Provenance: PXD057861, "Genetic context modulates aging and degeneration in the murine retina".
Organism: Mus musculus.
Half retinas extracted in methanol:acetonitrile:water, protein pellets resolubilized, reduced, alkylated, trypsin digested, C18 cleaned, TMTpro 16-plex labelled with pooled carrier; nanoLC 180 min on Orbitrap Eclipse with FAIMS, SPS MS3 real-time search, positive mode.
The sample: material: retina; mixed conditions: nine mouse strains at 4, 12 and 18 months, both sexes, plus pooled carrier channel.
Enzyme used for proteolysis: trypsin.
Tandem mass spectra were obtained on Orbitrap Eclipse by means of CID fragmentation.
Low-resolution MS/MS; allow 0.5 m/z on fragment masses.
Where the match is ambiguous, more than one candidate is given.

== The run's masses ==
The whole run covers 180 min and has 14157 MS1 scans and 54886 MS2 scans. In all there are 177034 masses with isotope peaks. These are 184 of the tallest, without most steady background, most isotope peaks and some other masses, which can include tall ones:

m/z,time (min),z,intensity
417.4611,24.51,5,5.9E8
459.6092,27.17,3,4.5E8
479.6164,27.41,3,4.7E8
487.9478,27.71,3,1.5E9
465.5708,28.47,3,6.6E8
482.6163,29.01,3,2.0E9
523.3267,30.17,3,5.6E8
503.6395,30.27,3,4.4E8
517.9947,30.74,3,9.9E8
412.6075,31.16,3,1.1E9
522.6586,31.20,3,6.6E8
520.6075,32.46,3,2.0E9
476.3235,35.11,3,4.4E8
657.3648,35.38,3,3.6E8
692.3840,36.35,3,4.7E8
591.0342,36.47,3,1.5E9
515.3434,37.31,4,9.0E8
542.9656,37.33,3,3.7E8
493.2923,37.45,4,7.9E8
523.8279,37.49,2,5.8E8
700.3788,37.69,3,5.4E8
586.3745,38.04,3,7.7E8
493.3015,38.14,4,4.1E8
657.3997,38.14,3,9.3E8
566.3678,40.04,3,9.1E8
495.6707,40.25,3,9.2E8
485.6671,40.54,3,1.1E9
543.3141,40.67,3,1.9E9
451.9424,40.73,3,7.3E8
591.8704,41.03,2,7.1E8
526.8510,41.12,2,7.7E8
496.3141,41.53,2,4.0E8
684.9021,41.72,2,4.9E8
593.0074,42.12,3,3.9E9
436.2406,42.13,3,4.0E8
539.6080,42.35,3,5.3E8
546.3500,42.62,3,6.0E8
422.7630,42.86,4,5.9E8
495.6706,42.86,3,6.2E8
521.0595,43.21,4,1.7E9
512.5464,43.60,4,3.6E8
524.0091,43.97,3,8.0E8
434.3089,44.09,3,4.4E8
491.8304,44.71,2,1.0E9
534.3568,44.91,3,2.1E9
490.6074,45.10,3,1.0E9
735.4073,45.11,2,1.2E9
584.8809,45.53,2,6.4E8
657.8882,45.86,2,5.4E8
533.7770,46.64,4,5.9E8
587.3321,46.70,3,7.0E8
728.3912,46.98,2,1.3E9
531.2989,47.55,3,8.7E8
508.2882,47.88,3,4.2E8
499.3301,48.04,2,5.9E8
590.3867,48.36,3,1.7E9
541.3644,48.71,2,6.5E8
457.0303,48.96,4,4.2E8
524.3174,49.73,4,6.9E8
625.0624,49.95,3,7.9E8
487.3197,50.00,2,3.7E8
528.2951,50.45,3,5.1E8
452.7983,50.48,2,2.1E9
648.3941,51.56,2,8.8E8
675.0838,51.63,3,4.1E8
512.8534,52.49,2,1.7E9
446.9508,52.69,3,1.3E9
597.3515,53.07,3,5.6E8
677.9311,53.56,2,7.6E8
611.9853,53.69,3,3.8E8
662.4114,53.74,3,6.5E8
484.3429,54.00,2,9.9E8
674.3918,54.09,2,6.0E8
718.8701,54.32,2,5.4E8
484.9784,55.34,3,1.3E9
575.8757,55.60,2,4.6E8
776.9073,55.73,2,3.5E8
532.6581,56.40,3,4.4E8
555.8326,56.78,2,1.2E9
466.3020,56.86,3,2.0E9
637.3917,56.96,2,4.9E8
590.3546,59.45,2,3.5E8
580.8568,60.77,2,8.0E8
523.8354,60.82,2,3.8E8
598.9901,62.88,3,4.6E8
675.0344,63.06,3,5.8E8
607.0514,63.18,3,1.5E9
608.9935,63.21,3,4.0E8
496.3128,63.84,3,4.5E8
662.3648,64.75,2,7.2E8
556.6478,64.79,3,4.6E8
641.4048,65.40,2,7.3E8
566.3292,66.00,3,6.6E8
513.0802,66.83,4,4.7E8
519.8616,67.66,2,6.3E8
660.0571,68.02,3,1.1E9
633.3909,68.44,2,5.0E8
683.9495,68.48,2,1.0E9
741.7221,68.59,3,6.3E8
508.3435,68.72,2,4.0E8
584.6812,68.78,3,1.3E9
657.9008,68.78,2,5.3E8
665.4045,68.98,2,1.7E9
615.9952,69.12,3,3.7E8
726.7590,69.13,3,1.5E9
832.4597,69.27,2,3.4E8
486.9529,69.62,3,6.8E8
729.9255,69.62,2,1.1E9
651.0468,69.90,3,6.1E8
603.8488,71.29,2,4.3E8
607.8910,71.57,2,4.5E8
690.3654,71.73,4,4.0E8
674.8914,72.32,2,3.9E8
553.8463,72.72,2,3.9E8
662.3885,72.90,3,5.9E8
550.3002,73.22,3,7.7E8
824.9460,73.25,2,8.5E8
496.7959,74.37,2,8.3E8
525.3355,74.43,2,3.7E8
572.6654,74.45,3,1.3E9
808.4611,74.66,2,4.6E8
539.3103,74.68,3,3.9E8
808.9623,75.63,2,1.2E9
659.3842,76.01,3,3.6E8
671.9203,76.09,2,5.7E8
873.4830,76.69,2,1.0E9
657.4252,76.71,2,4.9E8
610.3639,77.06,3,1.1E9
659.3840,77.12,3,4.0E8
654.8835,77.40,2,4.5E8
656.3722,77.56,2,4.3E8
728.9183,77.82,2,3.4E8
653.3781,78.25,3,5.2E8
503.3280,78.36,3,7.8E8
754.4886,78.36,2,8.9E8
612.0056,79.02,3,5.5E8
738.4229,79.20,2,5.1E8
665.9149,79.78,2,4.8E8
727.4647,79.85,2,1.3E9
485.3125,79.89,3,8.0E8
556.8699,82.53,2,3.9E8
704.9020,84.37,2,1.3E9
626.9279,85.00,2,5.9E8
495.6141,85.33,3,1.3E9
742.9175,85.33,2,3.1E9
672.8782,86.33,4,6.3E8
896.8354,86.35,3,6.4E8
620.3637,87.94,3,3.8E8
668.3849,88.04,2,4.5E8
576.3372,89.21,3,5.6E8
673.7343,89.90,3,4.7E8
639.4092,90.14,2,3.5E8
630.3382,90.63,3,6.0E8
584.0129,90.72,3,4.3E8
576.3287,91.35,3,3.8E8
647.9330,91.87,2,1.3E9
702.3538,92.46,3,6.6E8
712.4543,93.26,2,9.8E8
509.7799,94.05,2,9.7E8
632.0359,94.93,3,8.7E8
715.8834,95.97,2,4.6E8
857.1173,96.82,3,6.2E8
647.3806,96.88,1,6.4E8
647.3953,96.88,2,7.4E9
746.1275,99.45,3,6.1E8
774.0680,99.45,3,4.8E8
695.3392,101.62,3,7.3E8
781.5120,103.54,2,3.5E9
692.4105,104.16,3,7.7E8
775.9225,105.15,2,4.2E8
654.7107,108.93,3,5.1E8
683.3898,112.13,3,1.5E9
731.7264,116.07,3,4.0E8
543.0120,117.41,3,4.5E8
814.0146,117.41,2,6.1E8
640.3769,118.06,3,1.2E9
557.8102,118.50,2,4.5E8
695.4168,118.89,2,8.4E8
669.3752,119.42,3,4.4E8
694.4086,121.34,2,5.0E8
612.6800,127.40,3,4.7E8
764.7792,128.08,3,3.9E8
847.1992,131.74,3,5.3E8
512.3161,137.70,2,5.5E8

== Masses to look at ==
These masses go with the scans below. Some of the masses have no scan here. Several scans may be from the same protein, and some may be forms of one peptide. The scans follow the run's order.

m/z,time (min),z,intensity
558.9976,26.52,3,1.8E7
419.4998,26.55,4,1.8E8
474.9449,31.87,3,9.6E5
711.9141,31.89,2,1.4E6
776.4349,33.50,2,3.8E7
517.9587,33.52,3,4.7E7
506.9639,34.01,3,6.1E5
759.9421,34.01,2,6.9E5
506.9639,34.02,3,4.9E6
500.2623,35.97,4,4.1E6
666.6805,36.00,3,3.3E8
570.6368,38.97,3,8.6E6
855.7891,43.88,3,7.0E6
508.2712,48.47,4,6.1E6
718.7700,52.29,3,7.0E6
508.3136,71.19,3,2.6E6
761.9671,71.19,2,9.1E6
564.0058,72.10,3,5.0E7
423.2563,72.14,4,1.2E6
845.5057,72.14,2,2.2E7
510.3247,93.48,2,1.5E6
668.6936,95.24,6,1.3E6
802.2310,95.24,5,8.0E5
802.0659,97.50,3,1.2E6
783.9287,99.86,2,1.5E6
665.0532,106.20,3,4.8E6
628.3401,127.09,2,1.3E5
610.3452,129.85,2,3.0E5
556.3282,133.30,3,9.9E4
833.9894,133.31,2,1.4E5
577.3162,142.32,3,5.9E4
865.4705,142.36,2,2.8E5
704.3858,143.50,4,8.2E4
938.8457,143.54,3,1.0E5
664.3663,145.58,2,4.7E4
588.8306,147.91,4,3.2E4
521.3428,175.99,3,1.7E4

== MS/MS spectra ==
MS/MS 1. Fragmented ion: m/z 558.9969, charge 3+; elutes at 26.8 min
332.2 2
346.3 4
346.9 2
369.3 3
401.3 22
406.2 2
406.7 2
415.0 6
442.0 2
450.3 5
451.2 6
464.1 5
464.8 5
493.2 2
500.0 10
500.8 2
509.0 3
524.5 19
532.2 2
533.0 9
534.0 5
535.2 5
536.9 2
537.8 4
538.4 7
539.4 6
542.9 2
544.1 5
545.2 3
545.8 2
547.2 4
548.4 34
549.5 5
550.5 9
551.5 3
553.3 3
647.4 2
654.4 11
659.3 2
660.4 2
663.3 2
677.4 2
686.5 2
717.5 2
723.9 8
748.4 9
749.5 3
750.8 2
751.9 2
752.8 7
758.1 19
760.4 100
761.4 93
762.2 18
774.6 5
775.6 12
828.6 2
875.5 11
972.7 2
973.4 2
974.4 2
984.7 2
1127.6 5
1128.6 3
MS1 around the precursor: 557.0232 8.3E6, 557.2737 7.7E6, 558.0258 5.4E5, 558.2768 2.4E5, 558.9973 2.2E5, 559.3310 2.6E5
Sequences that fit:
1. [+304.2071]-RTEHVAEPK[+304.2071], probability 0.98
Fragment matches: {"415.0": "b(4)^2", "451.2": "y(1)", "500.0": "b(6)^2", "548.4": "y(2)", "549.5": "y(2) isotope", "677.4": "y(3)", "748.4": "y(4)", "749.5": "y(4) isotope", "1127.6": "b(7)", "1128.6": "b(7) isotope"}

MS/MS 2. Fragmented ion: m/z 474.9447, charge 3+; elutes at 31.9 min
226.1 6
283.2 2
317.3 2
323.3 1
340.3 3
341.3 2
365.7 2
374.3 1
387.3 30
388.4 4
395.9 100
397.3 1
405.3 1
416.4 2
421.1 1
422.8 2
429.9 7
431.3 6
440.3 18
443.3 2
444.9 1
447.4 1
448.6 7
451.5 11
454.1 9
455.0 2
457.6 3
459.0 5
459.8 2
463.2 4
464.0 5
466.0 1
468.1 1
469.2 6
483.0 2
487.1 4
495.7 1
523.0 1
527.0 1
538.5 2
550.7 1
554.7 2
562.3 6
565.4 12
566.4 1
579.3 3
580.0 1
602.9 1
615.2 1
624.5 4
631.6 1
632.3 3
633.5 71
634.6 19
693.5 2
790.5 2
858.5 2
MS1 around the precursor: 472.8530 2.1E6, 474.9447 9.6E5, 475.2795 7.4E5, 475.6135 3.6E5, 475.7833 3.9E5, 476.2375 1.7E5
Sequences that fit:
1. [+304.2071]-EQAPQNK[+304.2071], probability 0.99
Fragment matches: {"395.9": "y(4)^2", "429.9": "b(5)^2", "431.3": "y(5)^2", "451.5": "y(1)", "562.3": "b(2)", "565.4": "y(2)", "566.4": "y(2) isotope", "633.5": "b(3)", "634.6": "b(3) isotope", "693.5": "y(3)", "858.5": "b(5)"}

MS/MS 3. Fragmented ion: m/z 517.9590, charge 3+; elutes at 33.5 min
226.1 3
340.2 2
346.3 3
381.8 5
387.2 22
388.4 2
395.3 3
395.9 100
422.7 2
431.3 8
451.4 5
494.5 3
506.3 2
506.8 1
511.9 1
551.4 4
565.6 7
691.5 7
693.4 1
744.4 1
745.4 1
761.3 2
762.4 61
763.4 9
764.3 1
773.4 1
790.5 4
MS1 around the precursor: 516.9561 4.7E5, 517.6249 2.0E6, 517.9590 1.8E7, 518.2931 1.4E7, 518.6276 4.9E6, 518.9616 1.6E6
Compared with scan 2, this peptide measures about 129.04 Da heavier. Recurring here: scan 2's y(1), y(2), y(4)^2 and y(5)^2. Shifted by that mass, divided by the ion's charge: that scan's b(2) to 691.5 (b(3) here), b(3) to 762.4 (b(4) here), b(5)^2 to 494.5 (b(6)^2 here).
Sequences that fit:
1. [+304.2071]-EEQAPQNK[+304.2071], probability 0.99
Fragment matches: {"381.8": "b(4)^2", "387.2": "y(4)-17^2 or y(4)-18^2", "395.9": "y(4)^2", "431.3": "y(5)^2", "451.4": "y(1)", "494.5": "b(6)^2", "565.6": "y(2)", "691.5": "b(3)", "762.4": "b(4)", "763.4": "b(4) isotope", "790.5": "y(4)"}

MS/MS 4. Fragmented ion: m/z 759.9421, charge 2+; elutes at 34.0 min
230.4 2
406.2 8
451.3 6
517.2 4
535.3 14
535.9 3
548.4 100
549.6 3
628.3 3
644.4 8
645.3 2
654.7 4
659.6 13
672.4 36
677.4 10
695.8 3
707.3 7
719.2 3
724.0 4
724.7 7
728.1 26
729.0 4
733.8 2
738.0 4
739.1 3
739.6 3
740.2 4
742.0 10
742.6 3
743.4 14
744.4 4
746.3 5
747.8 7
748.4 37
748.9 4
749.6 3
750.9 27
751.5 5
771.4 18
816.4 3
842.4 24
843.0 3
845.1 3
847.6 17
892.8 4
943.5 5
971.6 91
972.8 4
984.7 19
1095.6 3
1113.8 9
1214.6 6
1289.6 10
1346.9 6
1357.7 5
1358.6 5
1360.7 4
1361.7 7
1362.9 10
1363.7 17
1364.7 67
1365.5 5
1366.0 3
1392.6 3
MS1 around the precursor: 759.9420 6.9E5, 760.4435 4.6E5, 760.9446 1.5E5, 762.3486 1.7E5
Compared with scan 1, this peptide measures about 156.10 Da lighter. Recurring here: scan 1's y(1), y(2), y(3) and y(4). Shifted by that mass: that scan's b(7) to 971.6 (b(6) here).
Sequences that fit:
1. [+304.2071]-TEHVAEPK[+304.2071], probability 0.99
Fragment matches: {"406.2": "b(1)", "451.3": "y(1)", "517.2": "b(2)-18", "535.3": "b(2)", "548.4": "y(2)", "549.6": "y(2) isotope", "644.4": "a(3)", "672.4": "b(3)", "677.4": "y(3)", "743.4": "a(4)", "748.4": "y(4)", "750.9": "p-18^2", "771.4": "b(4)", "842.4": "b(5)", "847.6": "y(5)", "943.5": "a(6)", "971.6": "b(6)", "984.7": "y(6)", "1095.6": "y(7)-18", "1113.8": "y(7)"}

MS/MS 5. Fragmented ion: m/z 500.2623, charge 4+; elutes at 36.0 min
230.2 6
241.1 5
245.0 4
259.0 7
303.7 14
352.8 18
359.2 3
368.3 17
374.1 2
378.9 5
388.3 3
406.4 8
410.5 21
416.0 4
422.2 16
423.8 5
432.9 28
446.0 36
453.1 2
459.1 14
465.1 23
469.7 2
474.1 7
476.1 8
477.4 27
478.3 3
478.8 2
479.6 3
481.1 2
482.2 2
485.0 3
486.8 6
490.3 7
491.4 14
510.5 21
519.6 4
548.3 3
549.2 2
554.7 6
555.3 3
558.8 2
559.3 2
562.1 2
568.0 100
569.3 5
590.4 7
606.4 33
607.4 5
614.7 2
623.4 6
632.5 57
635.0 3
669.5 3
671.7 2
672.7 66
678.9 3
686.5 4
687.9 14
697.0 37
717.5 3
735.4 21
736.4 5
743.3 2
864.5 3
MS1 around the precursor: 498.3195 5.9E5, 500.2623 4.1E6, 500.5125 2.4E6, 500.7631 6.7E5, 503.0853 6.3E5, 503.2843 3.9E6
Sequences that fit:
1. [+304.2071]-TAEEEDEADPK[+304.2071]R, probability 0.99
Fragment matches: {"303.7": "b(3)^2", "352.8": "y(3)^2", "368.3": "b(4)^2", "406.4": "b(1)", "410.5": "y(4)^2", "422.2": "y(8)^3", "432.9": "b(5)^2", "446.0": "y(5)^2", "465.1": "y(9)^3", "477.4": "b(2)", "478.3": "b(2) isotope", "510.5": "y(6)^2", "568.0": "y(7)^2", "606.4": "b(3)", "632.5": "y(8)^2", "697.0": "y(9)^2", "735.4": "b(4)", "736.4": "b(4) isotope", "864.5": "b(5)"}

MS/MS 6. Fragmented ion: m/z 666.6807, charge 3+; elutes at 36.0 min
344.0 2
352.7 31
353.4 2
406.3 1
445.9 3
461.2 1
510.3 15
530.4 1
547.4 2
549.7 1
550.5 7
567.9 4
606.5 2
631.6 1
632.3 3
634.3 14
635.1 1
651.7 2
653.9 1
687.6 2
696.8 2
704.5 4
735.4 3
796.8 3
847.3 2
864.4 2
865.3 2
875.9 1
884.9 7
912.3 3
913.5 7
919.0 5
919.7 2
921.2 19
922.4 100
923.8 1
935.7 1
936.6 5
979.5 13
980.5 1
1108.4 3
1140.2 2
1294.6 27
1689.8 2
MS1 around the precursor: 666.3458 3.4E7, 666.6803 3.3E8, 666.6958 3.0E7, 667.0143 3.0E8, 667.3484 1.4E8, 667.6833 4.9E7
Same neutral mass as scan 5, at another charge and at about the same time. Shared peaks include scan 5's b(1), b(4), b(5), y(3)^2, y(5)^2, y(6)^2, y(7)^2 and y(8)^2.
Sequences that fit:
1. [+304.2071]-TAEEEDEADPK[+304.2071]R, probability 0.99
Fragment matches: {"352.7": "y(3)^2", "406.3": "b(1)", "445.9": "y(5)^2", "510.3": "y(6)^2", "567.9": "y(7)^2", "632.3": "y(8)^2", "704.5": "y(3)", "735.4": "b(4)", "796.8": "y(11)^2", "864.4": "b(5)", "912.3": "b(11)^2", "979.5": "b(6)", "980.5": "b(6) isotope", "1108.4": "b(7)", "1294.6": "b(9)"}

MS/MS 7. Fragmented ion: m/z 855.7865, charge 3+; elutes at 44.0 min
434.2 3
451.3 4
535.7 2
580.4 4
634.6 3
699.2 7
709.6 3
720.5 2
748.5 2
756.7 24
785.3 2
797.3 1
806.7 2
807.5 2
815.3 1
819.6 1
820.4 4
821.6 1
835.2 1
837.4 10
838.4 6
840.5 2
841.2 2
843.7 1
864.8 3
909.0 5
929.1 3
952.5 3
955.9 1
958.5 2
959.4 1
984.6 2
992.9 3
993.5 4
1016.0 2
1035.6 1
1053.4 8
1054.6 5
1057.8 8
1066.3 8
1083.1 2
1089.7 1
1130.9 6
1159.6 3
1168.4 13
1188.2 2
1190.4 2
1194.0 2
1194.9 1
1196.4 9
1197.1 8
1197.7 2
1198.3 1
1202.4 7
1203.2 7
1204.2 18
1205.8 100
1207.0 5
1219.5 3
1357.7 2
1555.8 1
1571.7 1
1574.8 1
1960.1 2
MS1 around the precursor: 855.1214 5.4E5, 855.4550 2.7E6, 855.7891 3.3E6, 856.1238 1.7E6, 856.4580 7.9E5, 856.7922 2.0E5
Sequences that fit:
1. [+304.2071]-ETN[+0.9840]VSK[+304.2071]EDTDQEEK[+304.2071], probability 0.75
2. [+304.2071]-ETNVSK[+304.2071]EDTDQEEK[+304.2071] isolated at M+1, probability 0.20
Either deamidation, or the instrument picked a heavier isotope.
Fragment matches for the first candidate: {"451.3": "y(1)", "580.4": "y(2)", "699.2": "b(7)^2", "709.6": "y(3)", "756.7": "b(8)^2", "807.5": "b(9)^2", "820.4": "y(4)-17", "821.6": "y(4)-17 isotope", "837.4": "y(4)", "838.4": "y(4) isotope", "864.8": "b(10)^2", "909.0": "y(10)^2", "929.1": "b(11)^2", "952.5": "y(5)", "993.5": "b(12)^2", "1016.0": "y(12)^2", "1053.4": "y(6)", "1054.6": "y(6) isotope", "1066.3": "y(13)^2", "1168.4": "y(7)"}

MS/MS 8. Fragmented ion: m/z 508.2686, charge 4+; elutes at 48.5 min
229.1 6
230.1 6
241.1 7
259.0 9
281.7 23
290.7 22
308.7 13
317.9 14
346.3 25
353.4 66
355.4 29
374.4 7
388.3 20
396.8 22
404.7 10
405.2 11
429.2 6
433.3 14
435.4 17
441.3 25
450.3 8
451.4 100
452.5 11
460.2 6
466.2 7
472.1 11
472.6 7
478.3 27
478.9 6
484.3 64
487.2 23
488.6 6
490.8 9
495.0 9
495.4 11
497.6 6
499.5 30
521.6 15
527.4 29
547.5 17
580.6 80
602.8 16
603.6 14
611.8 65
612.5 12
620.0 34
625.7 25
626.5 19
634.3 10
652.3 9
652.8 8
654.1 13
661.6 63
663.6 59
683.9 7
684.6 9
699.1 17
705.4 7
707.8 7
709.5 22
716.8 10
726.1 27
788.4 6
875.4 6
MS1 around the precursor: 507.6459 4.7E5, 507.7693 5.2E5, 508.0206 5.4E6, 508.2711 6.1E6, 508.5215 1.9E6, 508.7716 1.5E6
Sequences that fit:
1. [+304.2071]-QSNASSDVEVEEK[+304.2071], probability 0.99
Fragment matches: {"353.4": "b(4)^2", "355.4": "y(3)^2", "433.3": "b(1) or y(1)-18", "451.4": "y(1)", "452.5": "y(1) isotope", "547.5": "b(8)^2", "580.6": "y(2)", "611.8": "b(9)^2", "620.0": "y(8)^2", "634.3": "b(3)", "661.6": "b(10)^2", "663.6": "y(9)^2", "699.1": "y(10)^2", "705.4": "b(4)", "709.5": "y(3)", "726.1": "b(11)^2"}

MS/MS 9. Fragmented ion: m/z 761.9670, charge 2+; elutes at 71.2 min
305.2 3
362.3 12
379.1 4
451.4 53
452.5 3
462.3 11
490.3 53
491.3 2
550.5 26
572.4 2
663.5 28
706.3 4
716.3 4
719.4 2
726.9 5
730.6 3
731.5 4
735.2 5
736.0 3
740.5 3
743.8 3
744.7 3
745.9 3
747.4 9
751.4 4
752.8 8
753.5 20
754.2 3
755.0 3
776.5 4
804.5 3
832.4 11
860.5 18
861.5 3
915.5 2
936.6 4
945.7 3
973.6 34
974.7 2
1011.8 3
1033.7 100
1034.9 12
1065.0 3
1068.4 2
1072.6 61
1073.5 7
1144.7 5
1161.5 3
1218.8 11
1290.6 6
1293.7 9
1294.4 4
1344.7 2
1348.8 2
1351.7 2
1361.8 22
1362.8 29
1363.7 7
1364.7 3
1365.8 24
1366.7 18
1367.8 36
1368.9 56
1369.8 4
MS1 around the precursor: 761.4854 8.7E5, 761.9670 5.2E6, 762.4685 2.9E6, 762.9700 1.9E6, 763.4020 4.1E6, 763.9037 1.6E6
Sequences that fit:
1. [+304.2071]-GQPC[+57.0215]ILVK[+304.2071], probability 0.99
Fragment matches: {"362.3": "b(1)", "451.4": "y(1)", "452.5": "y(1) isotope", "462.3": "a(2)", "490.3": "b(2)", "491.3": "b(2) isotope", "550.5": "y(2)", "663.5": "y(3)", "719.4": "a(4)", "747.4": "b(4)", "752.8": "p-18^2", "776.5": "y(4)", "832.4": "a(5)", "860.5": "b(5)", "861.5": "b(5) isotope", "936.6": "y(5)", "973.6": "b(6)", "974.7": "b(6) isotope", "1033.7": "y(6)", "1034.9": "y(6) isotope", "1072.6": "b(7)", "1073.5": "b(7) isotope", "1144.7": "y(7)-17"}

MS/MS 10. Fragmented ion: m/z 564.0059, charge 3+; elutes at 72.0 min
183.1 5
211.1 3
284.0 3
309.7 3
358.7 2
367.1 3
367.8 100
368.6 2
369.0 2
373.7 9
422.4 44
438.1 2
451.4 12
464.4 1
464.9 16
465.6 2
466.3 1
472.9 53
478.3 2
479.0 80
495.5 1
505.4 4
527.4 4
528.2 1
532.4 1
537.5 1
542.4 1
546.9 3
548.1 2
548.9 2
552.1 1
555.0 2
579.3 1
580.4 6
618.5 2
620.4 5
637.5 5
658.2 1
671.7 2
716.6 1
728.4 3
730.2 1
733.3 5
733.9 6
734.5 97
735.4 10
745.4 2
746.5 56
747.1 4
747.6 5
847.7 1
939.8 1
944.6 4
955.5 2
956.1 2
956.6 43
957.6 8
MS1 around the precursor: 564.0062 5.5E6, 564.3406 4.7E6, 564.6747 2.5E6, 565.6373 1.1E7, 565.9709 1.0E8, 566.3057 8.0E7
Sequences that fit:
1. [+304.2071]-AELQPLPGEK[+304.2071], probability 0.99
Fragment matches: {"367.8": "y(4)^2", "373.7": "b(4)^2", "422.4": "b(5)^2", "451.4": "y(1)", "472.9": "y(6)^2", "479.0": "b(6)^2", "505.4": "b(2)", "527.4": "b(7)^2", "546.9": "b(8)-18^2", "580.4": "y(2)", "637.5": "y(3)", "728.4": "b(4)-18", "734.5": "y(4)", "735.4": "y(4) isotope", "746.5": "b(4)", "944.6": "y(6)", "956.6": "b(6)", "957.6": "b(6) isotope"}

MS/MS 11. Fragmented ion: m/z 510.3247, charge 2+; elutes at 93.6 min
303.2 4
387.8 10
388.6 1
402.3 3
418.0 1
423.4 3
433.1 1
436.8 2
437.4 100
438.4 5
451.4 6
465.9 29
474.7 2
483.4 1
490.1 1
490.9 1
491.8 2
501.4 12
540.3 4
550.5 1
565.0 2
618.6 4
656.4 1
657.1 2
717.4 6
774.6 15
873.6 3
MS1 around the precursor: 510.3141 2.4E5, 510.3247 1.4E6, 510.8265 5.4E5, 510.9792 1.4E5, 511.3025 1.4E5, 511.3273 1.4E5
Sequences that fit:
1. [+304.2071]-ITVVGVGA, probability 0.99
Fragment matches: {"303.2": "y(4)", "402.3": "y(5)", "618.6": "b(3)", "717.4": "b(4)", "774.6": "b(5)", "873.6": "b(6)"}

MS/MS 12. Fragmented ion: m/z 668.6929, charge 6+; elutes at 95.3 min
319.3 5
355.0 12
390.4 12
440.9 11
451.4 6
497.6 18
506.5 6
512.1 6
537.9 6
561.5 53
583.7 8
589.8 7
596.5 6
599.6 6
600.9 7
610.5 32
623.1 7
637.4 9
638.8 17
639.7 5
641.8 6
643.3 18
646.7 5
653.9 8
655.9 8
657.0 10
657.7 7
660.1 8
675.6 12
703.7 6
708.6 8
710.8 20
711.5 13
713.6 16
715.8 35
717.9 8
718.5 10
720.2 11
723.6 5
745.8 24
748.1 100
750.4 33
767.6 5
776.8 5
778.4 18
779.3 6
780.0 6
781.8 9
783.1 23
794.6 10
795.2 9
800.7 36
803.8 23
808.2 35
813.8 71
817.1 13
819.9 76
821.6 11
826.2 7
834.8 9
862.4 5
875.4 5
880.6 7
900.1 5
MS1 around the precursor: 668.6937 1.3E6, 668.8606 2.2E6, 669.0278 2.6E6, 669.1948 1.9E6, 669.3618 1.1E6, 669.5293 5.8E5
Sequences that fit:
1. [+304.2071]-FGQAATMEGIGAIGGTPPAFNRPAPGAEFAPNK[+304.2071]R, probability 0.90
Fragment matches: {"637.4": "b(3)", "708.6": "b(4)", "715.8": "y(17)^3", "748.1": "y(18)^3", "800.7": "y(20)^3", "819.9": "y(21)^3", "880.6": "b(6)"}

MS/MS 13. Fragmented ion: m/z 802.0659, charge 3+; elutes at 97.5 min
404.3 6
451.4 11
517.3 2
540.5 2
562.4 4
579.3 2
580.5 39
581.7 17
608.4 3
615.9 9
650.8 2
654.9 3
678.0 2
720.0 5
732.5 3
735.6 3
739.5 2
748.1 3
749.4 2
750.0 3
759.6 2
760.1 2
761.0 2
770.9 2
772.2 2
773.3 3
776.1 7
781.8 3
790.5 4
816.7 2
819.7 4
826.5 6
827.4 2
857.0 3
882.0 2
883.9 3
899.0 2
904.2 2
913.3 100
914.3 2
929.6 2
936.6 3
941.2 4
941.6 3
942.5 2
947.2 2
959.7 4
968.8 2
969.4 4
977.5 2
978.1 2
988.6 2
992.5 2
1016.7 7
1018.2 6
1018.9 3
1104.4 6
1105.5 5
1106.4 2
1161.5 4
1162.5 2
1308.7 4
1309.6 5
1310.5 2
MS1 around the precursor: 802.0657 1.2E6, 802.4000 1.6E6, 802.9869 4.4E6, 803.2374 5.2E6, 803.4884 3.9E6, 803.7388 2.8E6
Sequences that fit:
1. [+304.2071]-VC[+57.0215]YVDYGFC[+57.0215]ENIEK[+304.2071], probability 0.99
Fragment matches: {"404.3": "b(1)", "451.4": "y(1)", "562.4": "y(2)-18", "580.5": "y(2)", "581.7": "y(2) isotope", "654.9": "b(8)^2", "732.5": "y(9)^2", "826.5": "b(4)", "827.4": "b(4) isotope", "913.3": "b(12)^2", "936.6": "y(5)", "941.6": "b(5)", "942.5": "b(5) isotope", "977.5": "b(13)^2", "1161.5": "b(7)", "1162.5": "b(7) isotope", "1308.7": "b(8)"}

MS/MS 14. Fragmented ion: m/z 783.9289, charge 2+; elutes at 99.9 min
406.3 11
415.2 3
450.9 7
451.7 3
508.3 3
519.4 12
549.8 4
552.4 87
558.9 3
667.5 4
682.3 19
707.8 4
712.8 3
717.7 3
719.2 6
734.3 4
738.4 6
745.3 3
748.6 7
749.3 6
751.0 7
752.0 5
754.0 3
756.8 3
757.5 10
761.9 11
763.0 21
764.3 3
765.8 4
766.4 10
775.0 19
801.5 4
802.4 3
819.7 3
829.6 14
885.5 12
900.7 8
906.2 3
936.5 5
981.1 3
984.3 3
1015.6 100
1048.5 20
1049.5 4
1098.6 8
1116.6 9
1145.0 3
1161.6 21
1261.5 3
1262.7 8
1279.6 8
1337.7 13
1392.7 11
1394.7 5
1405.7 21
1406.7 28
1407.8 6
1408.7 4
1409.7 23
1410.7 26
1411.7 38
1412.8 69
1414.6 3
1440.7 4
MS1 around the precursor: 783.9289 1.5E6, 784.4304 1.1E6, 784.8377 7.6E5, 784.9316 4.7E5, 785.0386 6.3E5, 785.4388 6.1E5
Sequences that fit:
1. [+304.2071]-TLYFADTYLR, probability 0.99
Fragment matches: {"406.3": "b(1)", "519.4": "b(2)", "552.4": "y(4)", "667.5": "y(5)", "682.3": "b(3)", "738.4": "y(6)", "775.0": "p-18^2", "801.5": "a(4)", "829.6": "b(4)", "885.5": "y(7)", "900.7": "b(5)", "1015.6": "b(6)", "1048.5": "y(8)", "1049.5": "y(8) isotope", "1098.6": "b(7)-18", "1116.6": "b(7)", "1161.6": "y(9)", "1261.5": "b(8)-18", "1279.6": "b(8)", "1392.7": "b(9)"}

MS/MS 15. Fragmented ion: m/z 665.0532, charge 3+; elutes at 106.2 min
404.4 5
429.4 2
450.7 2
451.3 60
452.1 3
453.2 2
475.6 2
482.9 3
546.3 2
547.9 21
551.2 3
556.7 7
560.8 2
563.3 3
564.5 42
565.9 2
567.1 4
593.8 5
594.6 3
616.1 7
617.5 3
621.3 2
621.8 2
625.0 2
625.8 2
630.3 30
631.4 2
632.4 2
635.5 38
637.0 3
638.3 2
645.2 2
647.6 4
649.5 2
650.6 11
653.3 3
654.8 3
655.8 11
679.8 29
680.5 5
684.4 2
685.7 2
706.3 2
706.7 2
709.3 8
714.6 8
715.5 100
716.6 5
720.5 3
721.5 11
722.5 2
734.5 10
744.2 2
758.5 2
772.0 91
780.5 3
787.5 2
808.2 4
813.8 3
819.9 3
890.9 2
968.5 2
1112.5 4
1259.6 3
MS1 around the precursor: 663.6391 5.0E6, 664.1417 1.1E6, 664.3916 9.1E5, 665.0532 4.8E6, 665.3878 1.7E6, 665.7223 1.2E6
Sequences that fit:
1. [+304.2071]-VFVASC[+57.0215]SGFVAIK[+304.2071], probability 0.99
Fragment matches: {"404.4": "b(1)", "451.3": "y(1)", "547.9": "b(8)-18^2", "564.5": "y(2)", "617.5": "y(3)-18", "630.3": "b(9)^2", "635.5": "y(3)", "637.0": "y(9)^2", "650.6": "b(3)", "679.8": "b(10)^2", "715.5": "b(11)^2", "721.5": "b(4)", "722.5": "b(4) isotope", "734.5": "y(4)", "772.0": "b(12)^2", "968.5": "b(6)", "1112.5": "b(8)", "1259.6": "b(9)"}

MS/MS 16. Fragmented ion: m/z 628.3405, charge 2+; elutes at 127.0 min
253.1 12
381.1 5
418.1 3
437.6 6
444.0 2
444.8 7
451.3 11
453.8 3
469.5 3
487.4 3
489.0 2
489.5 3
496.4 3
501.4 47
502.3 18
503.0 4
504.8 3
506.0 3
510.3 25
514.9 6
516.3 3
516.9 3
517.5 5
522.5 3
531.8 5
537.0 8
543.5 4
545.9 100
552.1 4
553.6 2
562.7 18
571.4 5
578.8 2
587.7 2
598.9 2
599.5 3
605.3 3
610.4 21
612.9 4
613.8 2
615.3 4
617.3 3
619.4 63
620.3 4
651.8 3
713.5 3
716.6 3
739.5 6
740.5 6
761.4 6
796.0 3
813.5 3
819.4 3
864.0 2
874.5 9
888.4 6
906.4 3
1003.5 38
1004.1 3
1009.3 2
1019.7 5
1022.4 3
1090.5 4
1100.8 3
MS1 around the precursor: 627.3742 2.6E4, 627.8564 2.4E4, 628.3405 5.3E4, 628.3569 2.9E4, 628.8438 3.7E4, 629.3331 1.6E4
Sequences that fit:
1. [+304.2071]-LVEDLESF, probability 0.99
Fragment matches: {"253.1": "y(2)", "489.5": "a(2)", "517.5": "b(2)", "610.4": "y(5)", "619.4": "p-18^2", "761.4": "b(4)", "874.5": "b(5)", "1003.5": "b(6)", "1090.5": "b(7)"}

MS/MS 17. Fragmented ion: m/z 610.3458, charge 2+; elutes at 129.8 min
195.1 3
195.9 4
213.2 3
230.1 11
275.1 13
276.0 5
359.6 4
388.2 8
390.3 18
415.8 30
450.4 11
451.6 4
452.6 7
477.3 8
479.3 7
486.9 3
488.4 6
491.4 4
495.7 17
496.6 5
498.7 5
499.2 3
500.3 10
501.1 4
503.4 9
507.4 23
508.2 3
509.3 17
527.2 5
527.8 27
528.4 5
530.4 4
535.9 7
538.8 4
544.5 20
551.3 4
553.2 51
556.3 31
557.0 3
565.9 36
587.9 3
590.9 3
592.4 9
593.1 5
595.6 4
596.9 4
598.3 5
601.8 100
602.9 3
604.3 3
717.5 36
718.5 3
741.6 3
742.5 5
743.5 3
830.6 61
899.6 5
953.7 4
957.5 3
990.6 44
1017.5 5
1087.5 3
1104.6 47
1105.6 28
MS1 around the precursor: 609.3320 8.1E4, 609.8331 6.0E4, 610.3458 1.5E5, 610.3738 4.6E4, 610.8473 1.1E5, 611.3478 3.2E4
Sequences that fit:
1. [+304.2071]-WLLLC[+57.0215]NP, probability 0.99
Fragment matches: {"213.2": "y(2)-17", "230.1": "y(2)", "390.3": "y(3)", "491.4": "b(1)", "503.4": "y(4)", "604.3": "b(2)", "717.5": "b(3)", "718.5": "b(3) isotope", "830.6": "b(4)", "990.6": "b(5)", "1104.6": "b(6)", "1105.6": "b(6) isotope"}

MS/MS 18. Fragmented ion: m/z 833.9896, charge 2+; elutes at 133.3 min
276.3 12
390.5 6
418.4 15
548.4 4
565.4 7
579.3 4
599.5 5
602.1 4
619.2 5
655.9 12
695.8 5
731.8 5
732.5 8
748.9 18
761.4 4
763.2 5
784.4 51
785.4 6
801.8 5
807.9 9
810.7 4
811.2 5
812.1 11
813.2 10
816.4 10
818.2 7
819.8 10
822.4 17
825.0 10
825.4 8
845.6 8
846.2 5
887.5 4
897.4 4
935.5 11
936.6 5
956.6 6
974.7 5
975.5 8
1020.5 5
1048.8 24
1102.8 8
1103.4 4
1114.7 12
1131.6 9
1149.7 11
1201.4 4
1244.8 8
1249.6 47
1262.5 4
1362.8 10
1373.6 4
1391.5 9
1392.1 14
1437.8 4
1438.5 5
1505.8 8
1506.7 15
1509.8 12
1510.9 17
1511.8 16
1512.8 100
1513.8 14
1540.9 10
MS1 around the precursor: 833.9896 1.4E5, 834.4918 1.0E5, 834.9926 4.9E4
Sequences that fit:
1. [+304.2071]-LFQELLTLETR, probability 0.99
Fragment matches: {"276.3": "y(2)", "390.5": "a(1)", "418.4": "b(1)", "548.4": "b(2)-17", "565.4": "b(2)", "619.2": "y(5)", "732.5": "y(6)", "822.4": "b(4)", "825.0": "p-18^2", "845.6": "y(7)", "935.5": "b(5)", "936.6": "b(5) isotope", "956.6": "y(8)-18", "974.7": "y(8)", "1048.8": "b(6)", "1102.8": "y(9)", "1131.6": "b(7)-18", "1149.7": "b(7)", "1244.8": "b(8)-18", "1249.6": "y(10)", "1392.1": "b(9)"}

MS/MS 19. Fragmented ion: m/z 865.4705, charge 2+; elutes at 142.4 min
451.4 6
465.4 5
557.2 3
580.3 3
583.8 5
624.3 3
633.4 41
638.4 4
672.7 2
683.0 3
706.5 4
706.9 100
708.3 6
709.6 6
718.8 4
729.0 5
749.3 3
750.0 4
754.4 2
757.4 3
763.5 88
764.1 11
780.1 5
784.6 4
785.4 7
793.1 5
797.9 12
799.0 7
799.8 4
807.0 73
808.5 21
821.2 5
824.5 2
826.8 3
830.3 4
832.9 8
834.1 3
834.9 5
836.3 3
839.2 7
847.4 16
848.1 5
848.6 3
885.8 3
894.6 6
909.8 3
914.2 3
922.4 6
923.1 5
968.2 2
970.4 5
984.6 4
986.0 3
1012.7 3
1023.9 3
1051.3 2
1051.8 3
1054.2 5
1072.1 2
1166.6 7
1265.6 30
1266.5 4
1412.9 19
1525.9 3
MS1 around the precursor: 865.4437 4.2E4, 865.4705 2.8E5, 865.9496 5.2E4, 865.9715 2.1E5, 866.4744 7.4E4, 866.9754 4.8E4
Sequences that fit:
1. [+304.2071]-GLYGINEDVFLSV, probability 0.90
Fragment matches: {"465.4": "y(4)", "638.4": "b(3)", "808.5": "b(5) or y(7)", "1166.6": "b(8)", "1265.6": "b(9)", "1266.5": "b(9) isotope", "1412.9": "b(10)", "1525.9": "b(11)"}

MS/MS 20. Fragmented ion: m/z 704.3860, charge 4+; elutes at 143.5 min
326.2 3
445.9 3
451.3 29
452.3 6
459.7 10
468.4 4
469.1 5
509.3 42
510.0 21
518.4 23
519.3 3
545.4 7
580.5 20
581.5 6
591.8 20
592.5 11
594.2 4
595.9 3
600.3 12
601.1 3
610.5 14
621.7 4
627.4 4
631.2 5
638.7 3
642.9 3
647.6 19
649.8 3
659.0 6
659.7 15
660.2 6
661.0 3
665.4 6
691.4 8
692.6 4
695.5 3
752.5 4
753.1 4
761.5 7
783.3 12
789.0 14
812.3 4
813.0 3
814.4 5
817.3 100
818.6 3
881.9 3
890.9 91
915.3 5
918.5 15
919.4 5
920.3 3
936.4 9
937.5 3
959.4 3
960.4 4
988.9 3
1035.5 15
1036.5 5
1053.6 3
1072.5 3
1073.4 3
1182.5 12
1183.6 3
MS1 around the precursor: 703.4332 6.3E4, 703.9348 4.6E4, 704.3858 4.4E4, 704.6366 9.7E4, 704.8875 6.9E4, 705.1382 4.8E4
Sequences that fit:
1. [+304.2071]-PGGDFGTVFPEIPVEFLQEK[+304.2071], probability 0.90
Fragment matches: {"451.3": "y(1)", "452.3": "y(1) isotope", "518.4": "b(8)^2", "580.5": "y(2)", "581.5": "y(2) isotope", "591.8": "b(9)^2", "647.6": "y(8)^2", "691.4": "y(3)-17", "692.6": "y(3)-17 isotope", "817.3": "y(11)^2", "890.9": "y(12)^2", "918.5": "b(7)-18", "919.4": "b(7)-18 isotope", "936.4": "b(7)", "937.5": "b(7) isotope", "1035.5": "b(8)", "1036.5": "b(8) isotope", "1182.5": "b(9) or b(19)^2"}

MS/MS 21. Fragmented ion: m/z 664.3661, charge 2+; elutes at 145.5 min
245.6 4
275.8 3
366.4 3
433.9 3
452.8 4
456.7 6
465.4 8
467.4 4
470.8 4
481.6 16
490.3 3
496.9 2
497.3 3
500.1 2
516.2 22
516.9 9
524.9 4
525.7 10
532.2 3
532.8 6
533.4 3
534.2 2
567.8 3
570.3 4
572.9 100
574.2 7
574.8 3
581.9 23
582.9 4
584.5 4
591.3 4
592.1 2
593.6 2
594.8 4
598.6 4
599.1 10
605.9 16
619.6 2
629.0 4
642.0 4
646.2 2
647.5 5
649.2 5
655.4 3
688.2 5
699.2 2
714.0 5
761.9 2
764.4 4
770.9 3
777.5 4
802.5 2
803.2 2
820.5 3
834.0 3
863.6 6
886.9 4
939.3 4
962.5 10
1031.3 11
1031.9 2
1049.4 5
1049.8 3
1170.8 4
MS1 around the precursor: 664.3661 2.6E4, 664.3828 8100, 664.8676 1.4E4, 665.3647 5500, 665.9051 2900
Sequences that fit:
1. [+304.2071]-C[+57.0215]IADVVSLF, probability 0.80
2. none of these, probability 0.20
Fragment matches: {"366.4": "y(3)", "465.4": "y(4) or b(1)", "764.4": "b(4)", "962.5": "b(6)", "1049.8": "b(7)"}

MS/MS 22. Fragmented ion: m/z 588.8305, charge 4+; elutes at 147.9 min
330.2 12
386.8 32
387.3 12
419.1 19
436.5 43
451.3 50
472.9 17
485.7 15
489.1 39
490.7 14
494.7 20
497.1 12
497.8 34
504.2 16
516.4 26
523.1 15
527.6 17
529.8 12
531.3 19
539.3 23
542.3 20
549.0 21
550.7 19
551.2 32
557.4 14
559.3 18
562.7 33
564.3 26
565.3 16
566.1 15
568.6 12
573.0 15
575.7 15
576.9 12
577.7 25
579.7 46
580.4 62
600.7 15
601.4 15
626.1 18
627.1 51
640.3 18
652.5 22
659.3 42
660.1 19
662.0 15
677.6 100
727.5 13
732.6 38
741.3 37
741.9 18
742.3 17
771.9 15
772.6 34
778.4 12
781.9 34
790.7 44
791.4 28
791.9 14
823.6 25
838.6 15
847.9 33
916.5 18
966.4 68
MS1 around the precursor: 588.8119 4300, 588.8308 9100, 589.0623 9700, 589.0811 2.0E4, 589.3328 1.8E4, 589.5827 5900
Sequences that fit:
1. [+304.2071]-ALVALVQTVVEHTNPWDR, probability 0.98
Fragment matches: {"489.1": "b(2)", "527.6": "y(8)^2 or y(13)^3", "573.0": "y(4)", "627.1": "y(10)^2", "659.3": "b(4)", "660.1": "b(4) isotope", "677.6": "y(11)^2", "741.3": "y(12)^2", "772.6": "b(5)", "790.7": "y(13)^2", "847.9": "y(14)^2"}

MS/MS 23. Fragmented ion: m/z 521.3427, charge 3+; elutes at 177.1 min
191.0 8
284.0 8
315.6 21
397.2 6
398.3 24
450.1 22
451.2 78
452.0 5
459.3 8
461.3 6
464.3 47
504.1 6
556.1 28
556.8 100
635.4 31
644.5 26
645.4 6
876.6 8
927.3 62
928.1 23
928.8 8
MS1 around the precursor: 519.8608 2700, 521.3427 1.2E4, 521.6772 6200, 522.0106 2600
Sequences that fit: no confident match

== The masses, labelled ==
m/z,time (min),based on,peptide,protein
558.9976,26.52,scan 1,[+304.2071]-RTEHVAEPK[+304.2071],Mgarp
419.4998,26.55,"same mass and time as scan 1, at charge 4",[+304.2071]-RTEHVAEPK[+304.2071],Mgarp
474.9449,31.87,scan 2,[+304.2071]-EQAPQNK[+304.2071],Ldha
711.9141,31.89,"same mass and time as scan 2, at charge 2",[+304.2071]-EQAPQNK[+304.2071],Ldha
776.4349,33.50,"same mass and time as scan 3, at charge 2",[+304.2071]-EEQAPQNK[+304.2071],Ldha
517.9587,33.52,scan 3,[+304.2071]-EEQAPQNK[+304.2071],Ldha
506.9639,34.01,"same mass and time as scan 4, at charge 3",[+304.2071]-TEHVAEPK[+304.2071],Mgarp
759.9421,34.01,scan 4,[+304.2071]-TEHVAEPK[+304.2071],Mgarp
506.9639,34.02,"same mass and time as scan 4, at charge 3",[+304.2071]-TEHVAEPK[+304.2071],Mgarp
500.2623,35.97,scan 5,[+304.2071]-TAEEEDEADPK[+304.2071]R,Ptms
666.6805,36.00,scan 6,[+304.2071]-TAEEEDEADPK[+304.2071]R,Ptms
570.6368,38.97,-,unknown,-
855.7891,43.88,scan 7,[+304.2071]-ETN[+0.9840]VSK[+304.2071]EDTDQEEK[+304.2071] (uncertain),Psip1
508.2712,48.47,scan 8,[+304.2071]-QSNASSDVEVEEK[+304.2071],Psip1
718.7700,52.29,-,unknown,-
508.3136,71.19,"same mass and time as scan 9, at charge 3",[+304.2071]-GQPC[+57.0215]ILVK[+304.2071],Atp1b3
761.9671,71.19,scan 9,[+304.2071]-GQPC[+57.0215]ILVK[+304.2071],Atp1b3
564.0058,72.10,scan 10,[+304.2071]-AELQPLPGEK[+304.2071],Mgarp
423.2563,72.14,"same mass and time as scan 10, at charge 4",[+304.2071]-AELQPLPGEK[+304.2071],Mgarp
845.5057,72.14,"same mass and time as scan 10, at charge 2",[+304.2071]-AELQPLPGEK[+304.2071],Mgarp
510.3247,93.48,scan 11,[+304.2071]-ITVVGVGA,Ldha
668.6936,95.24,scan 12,[+304.2071]-FGQAATMEGIGAIGGTPPAFNRPAPGAEFAPNK[+304.2071]R,Nono
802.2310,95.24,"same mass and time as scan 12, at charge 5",[+304.2071]-FGQAATMEGIGAIGGTPPAFNRPAPGAEFAPNK[+304.2071]R,Nono
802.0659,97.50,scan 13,[+304.2071]-VC[+57.0215]YVDYGFC[+57.0215]ENIEK[+304.2071],Tdrd7
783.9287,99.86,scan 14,[+304.2071]-TLYFADTYLR,Llgl2
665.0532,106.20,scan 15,[+304.2071]-VFVASC[+57.0215]SGFVAIK[+304.2071],Sh3bgrl2
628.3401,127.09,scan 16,[+304.2071]-LVEDLESF,Atp1b3
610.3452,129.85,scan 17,[+304.2071]-WLLLC[+57.0215]NP,Pygb (or a close relative)
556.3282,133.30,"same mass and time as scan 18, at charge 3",[+304.2071]-LFQELLTLETR,Diras1
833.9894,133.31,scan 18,[+304.2071]-LFQELLTLETR,Diras1
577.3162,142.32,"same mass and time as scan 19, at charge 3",[+304.2071]-GLYGINEDVFLSV,Ldha
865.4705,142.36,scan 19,[+304.2071]-GLYGINEDVFLSV,Ldha
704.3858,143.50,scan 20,[+304.2071]-PGGDFGTVFPEIPVEFLQEK[+304.2071],Htt
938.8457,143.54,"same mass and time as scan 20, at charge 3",[+304.2071]-PGGDFGTVFPEIPVEFLQEK[+304.2071],Htt
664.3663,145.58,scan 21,[+304.2071]-C[+57.0215]IADVVSLF (uncertain),"Vps28, if the peptide is right"
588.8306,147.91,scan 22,[+304.2071]-ALVALVQTVVEHTNPWDR,Tdrd7
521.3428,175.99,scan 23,unknown,-

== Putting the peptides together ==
- Scans 1, 4 and 10: 3 peptides of Protein MGARP (Mgarp, Q8VI64). These scans cover residues 74-82 and 87-96 of its 283 residues.
- Scans 2, 3, 11 and 19: 4 peptides of L-lactate dehydrogenase A chain (Ldha, P06151). These scans cover residues 15-30 and 279-291 of its 332 residues.
- Scans 7 and 8: 2 peptides of PC4 and SFRS1-interacting protein (Psip1, Q99JF8). These scans cover residues 101-127 of its 528 residues.
- Scans 9 and 16: 2 peptides of Sodium/potassium-transporting ATPase subunit beta-3 (Atp1b3, P97370). These scans cover residues 106-113 and 167-174 of its 278 residues.
- Scans 13 and 22: 2 peptides of Tudor domain-containing protein 7 (Tdrd7, Q8K1H1). These scans cover residues 532-545 and 1036-1053 of its 1086 residues.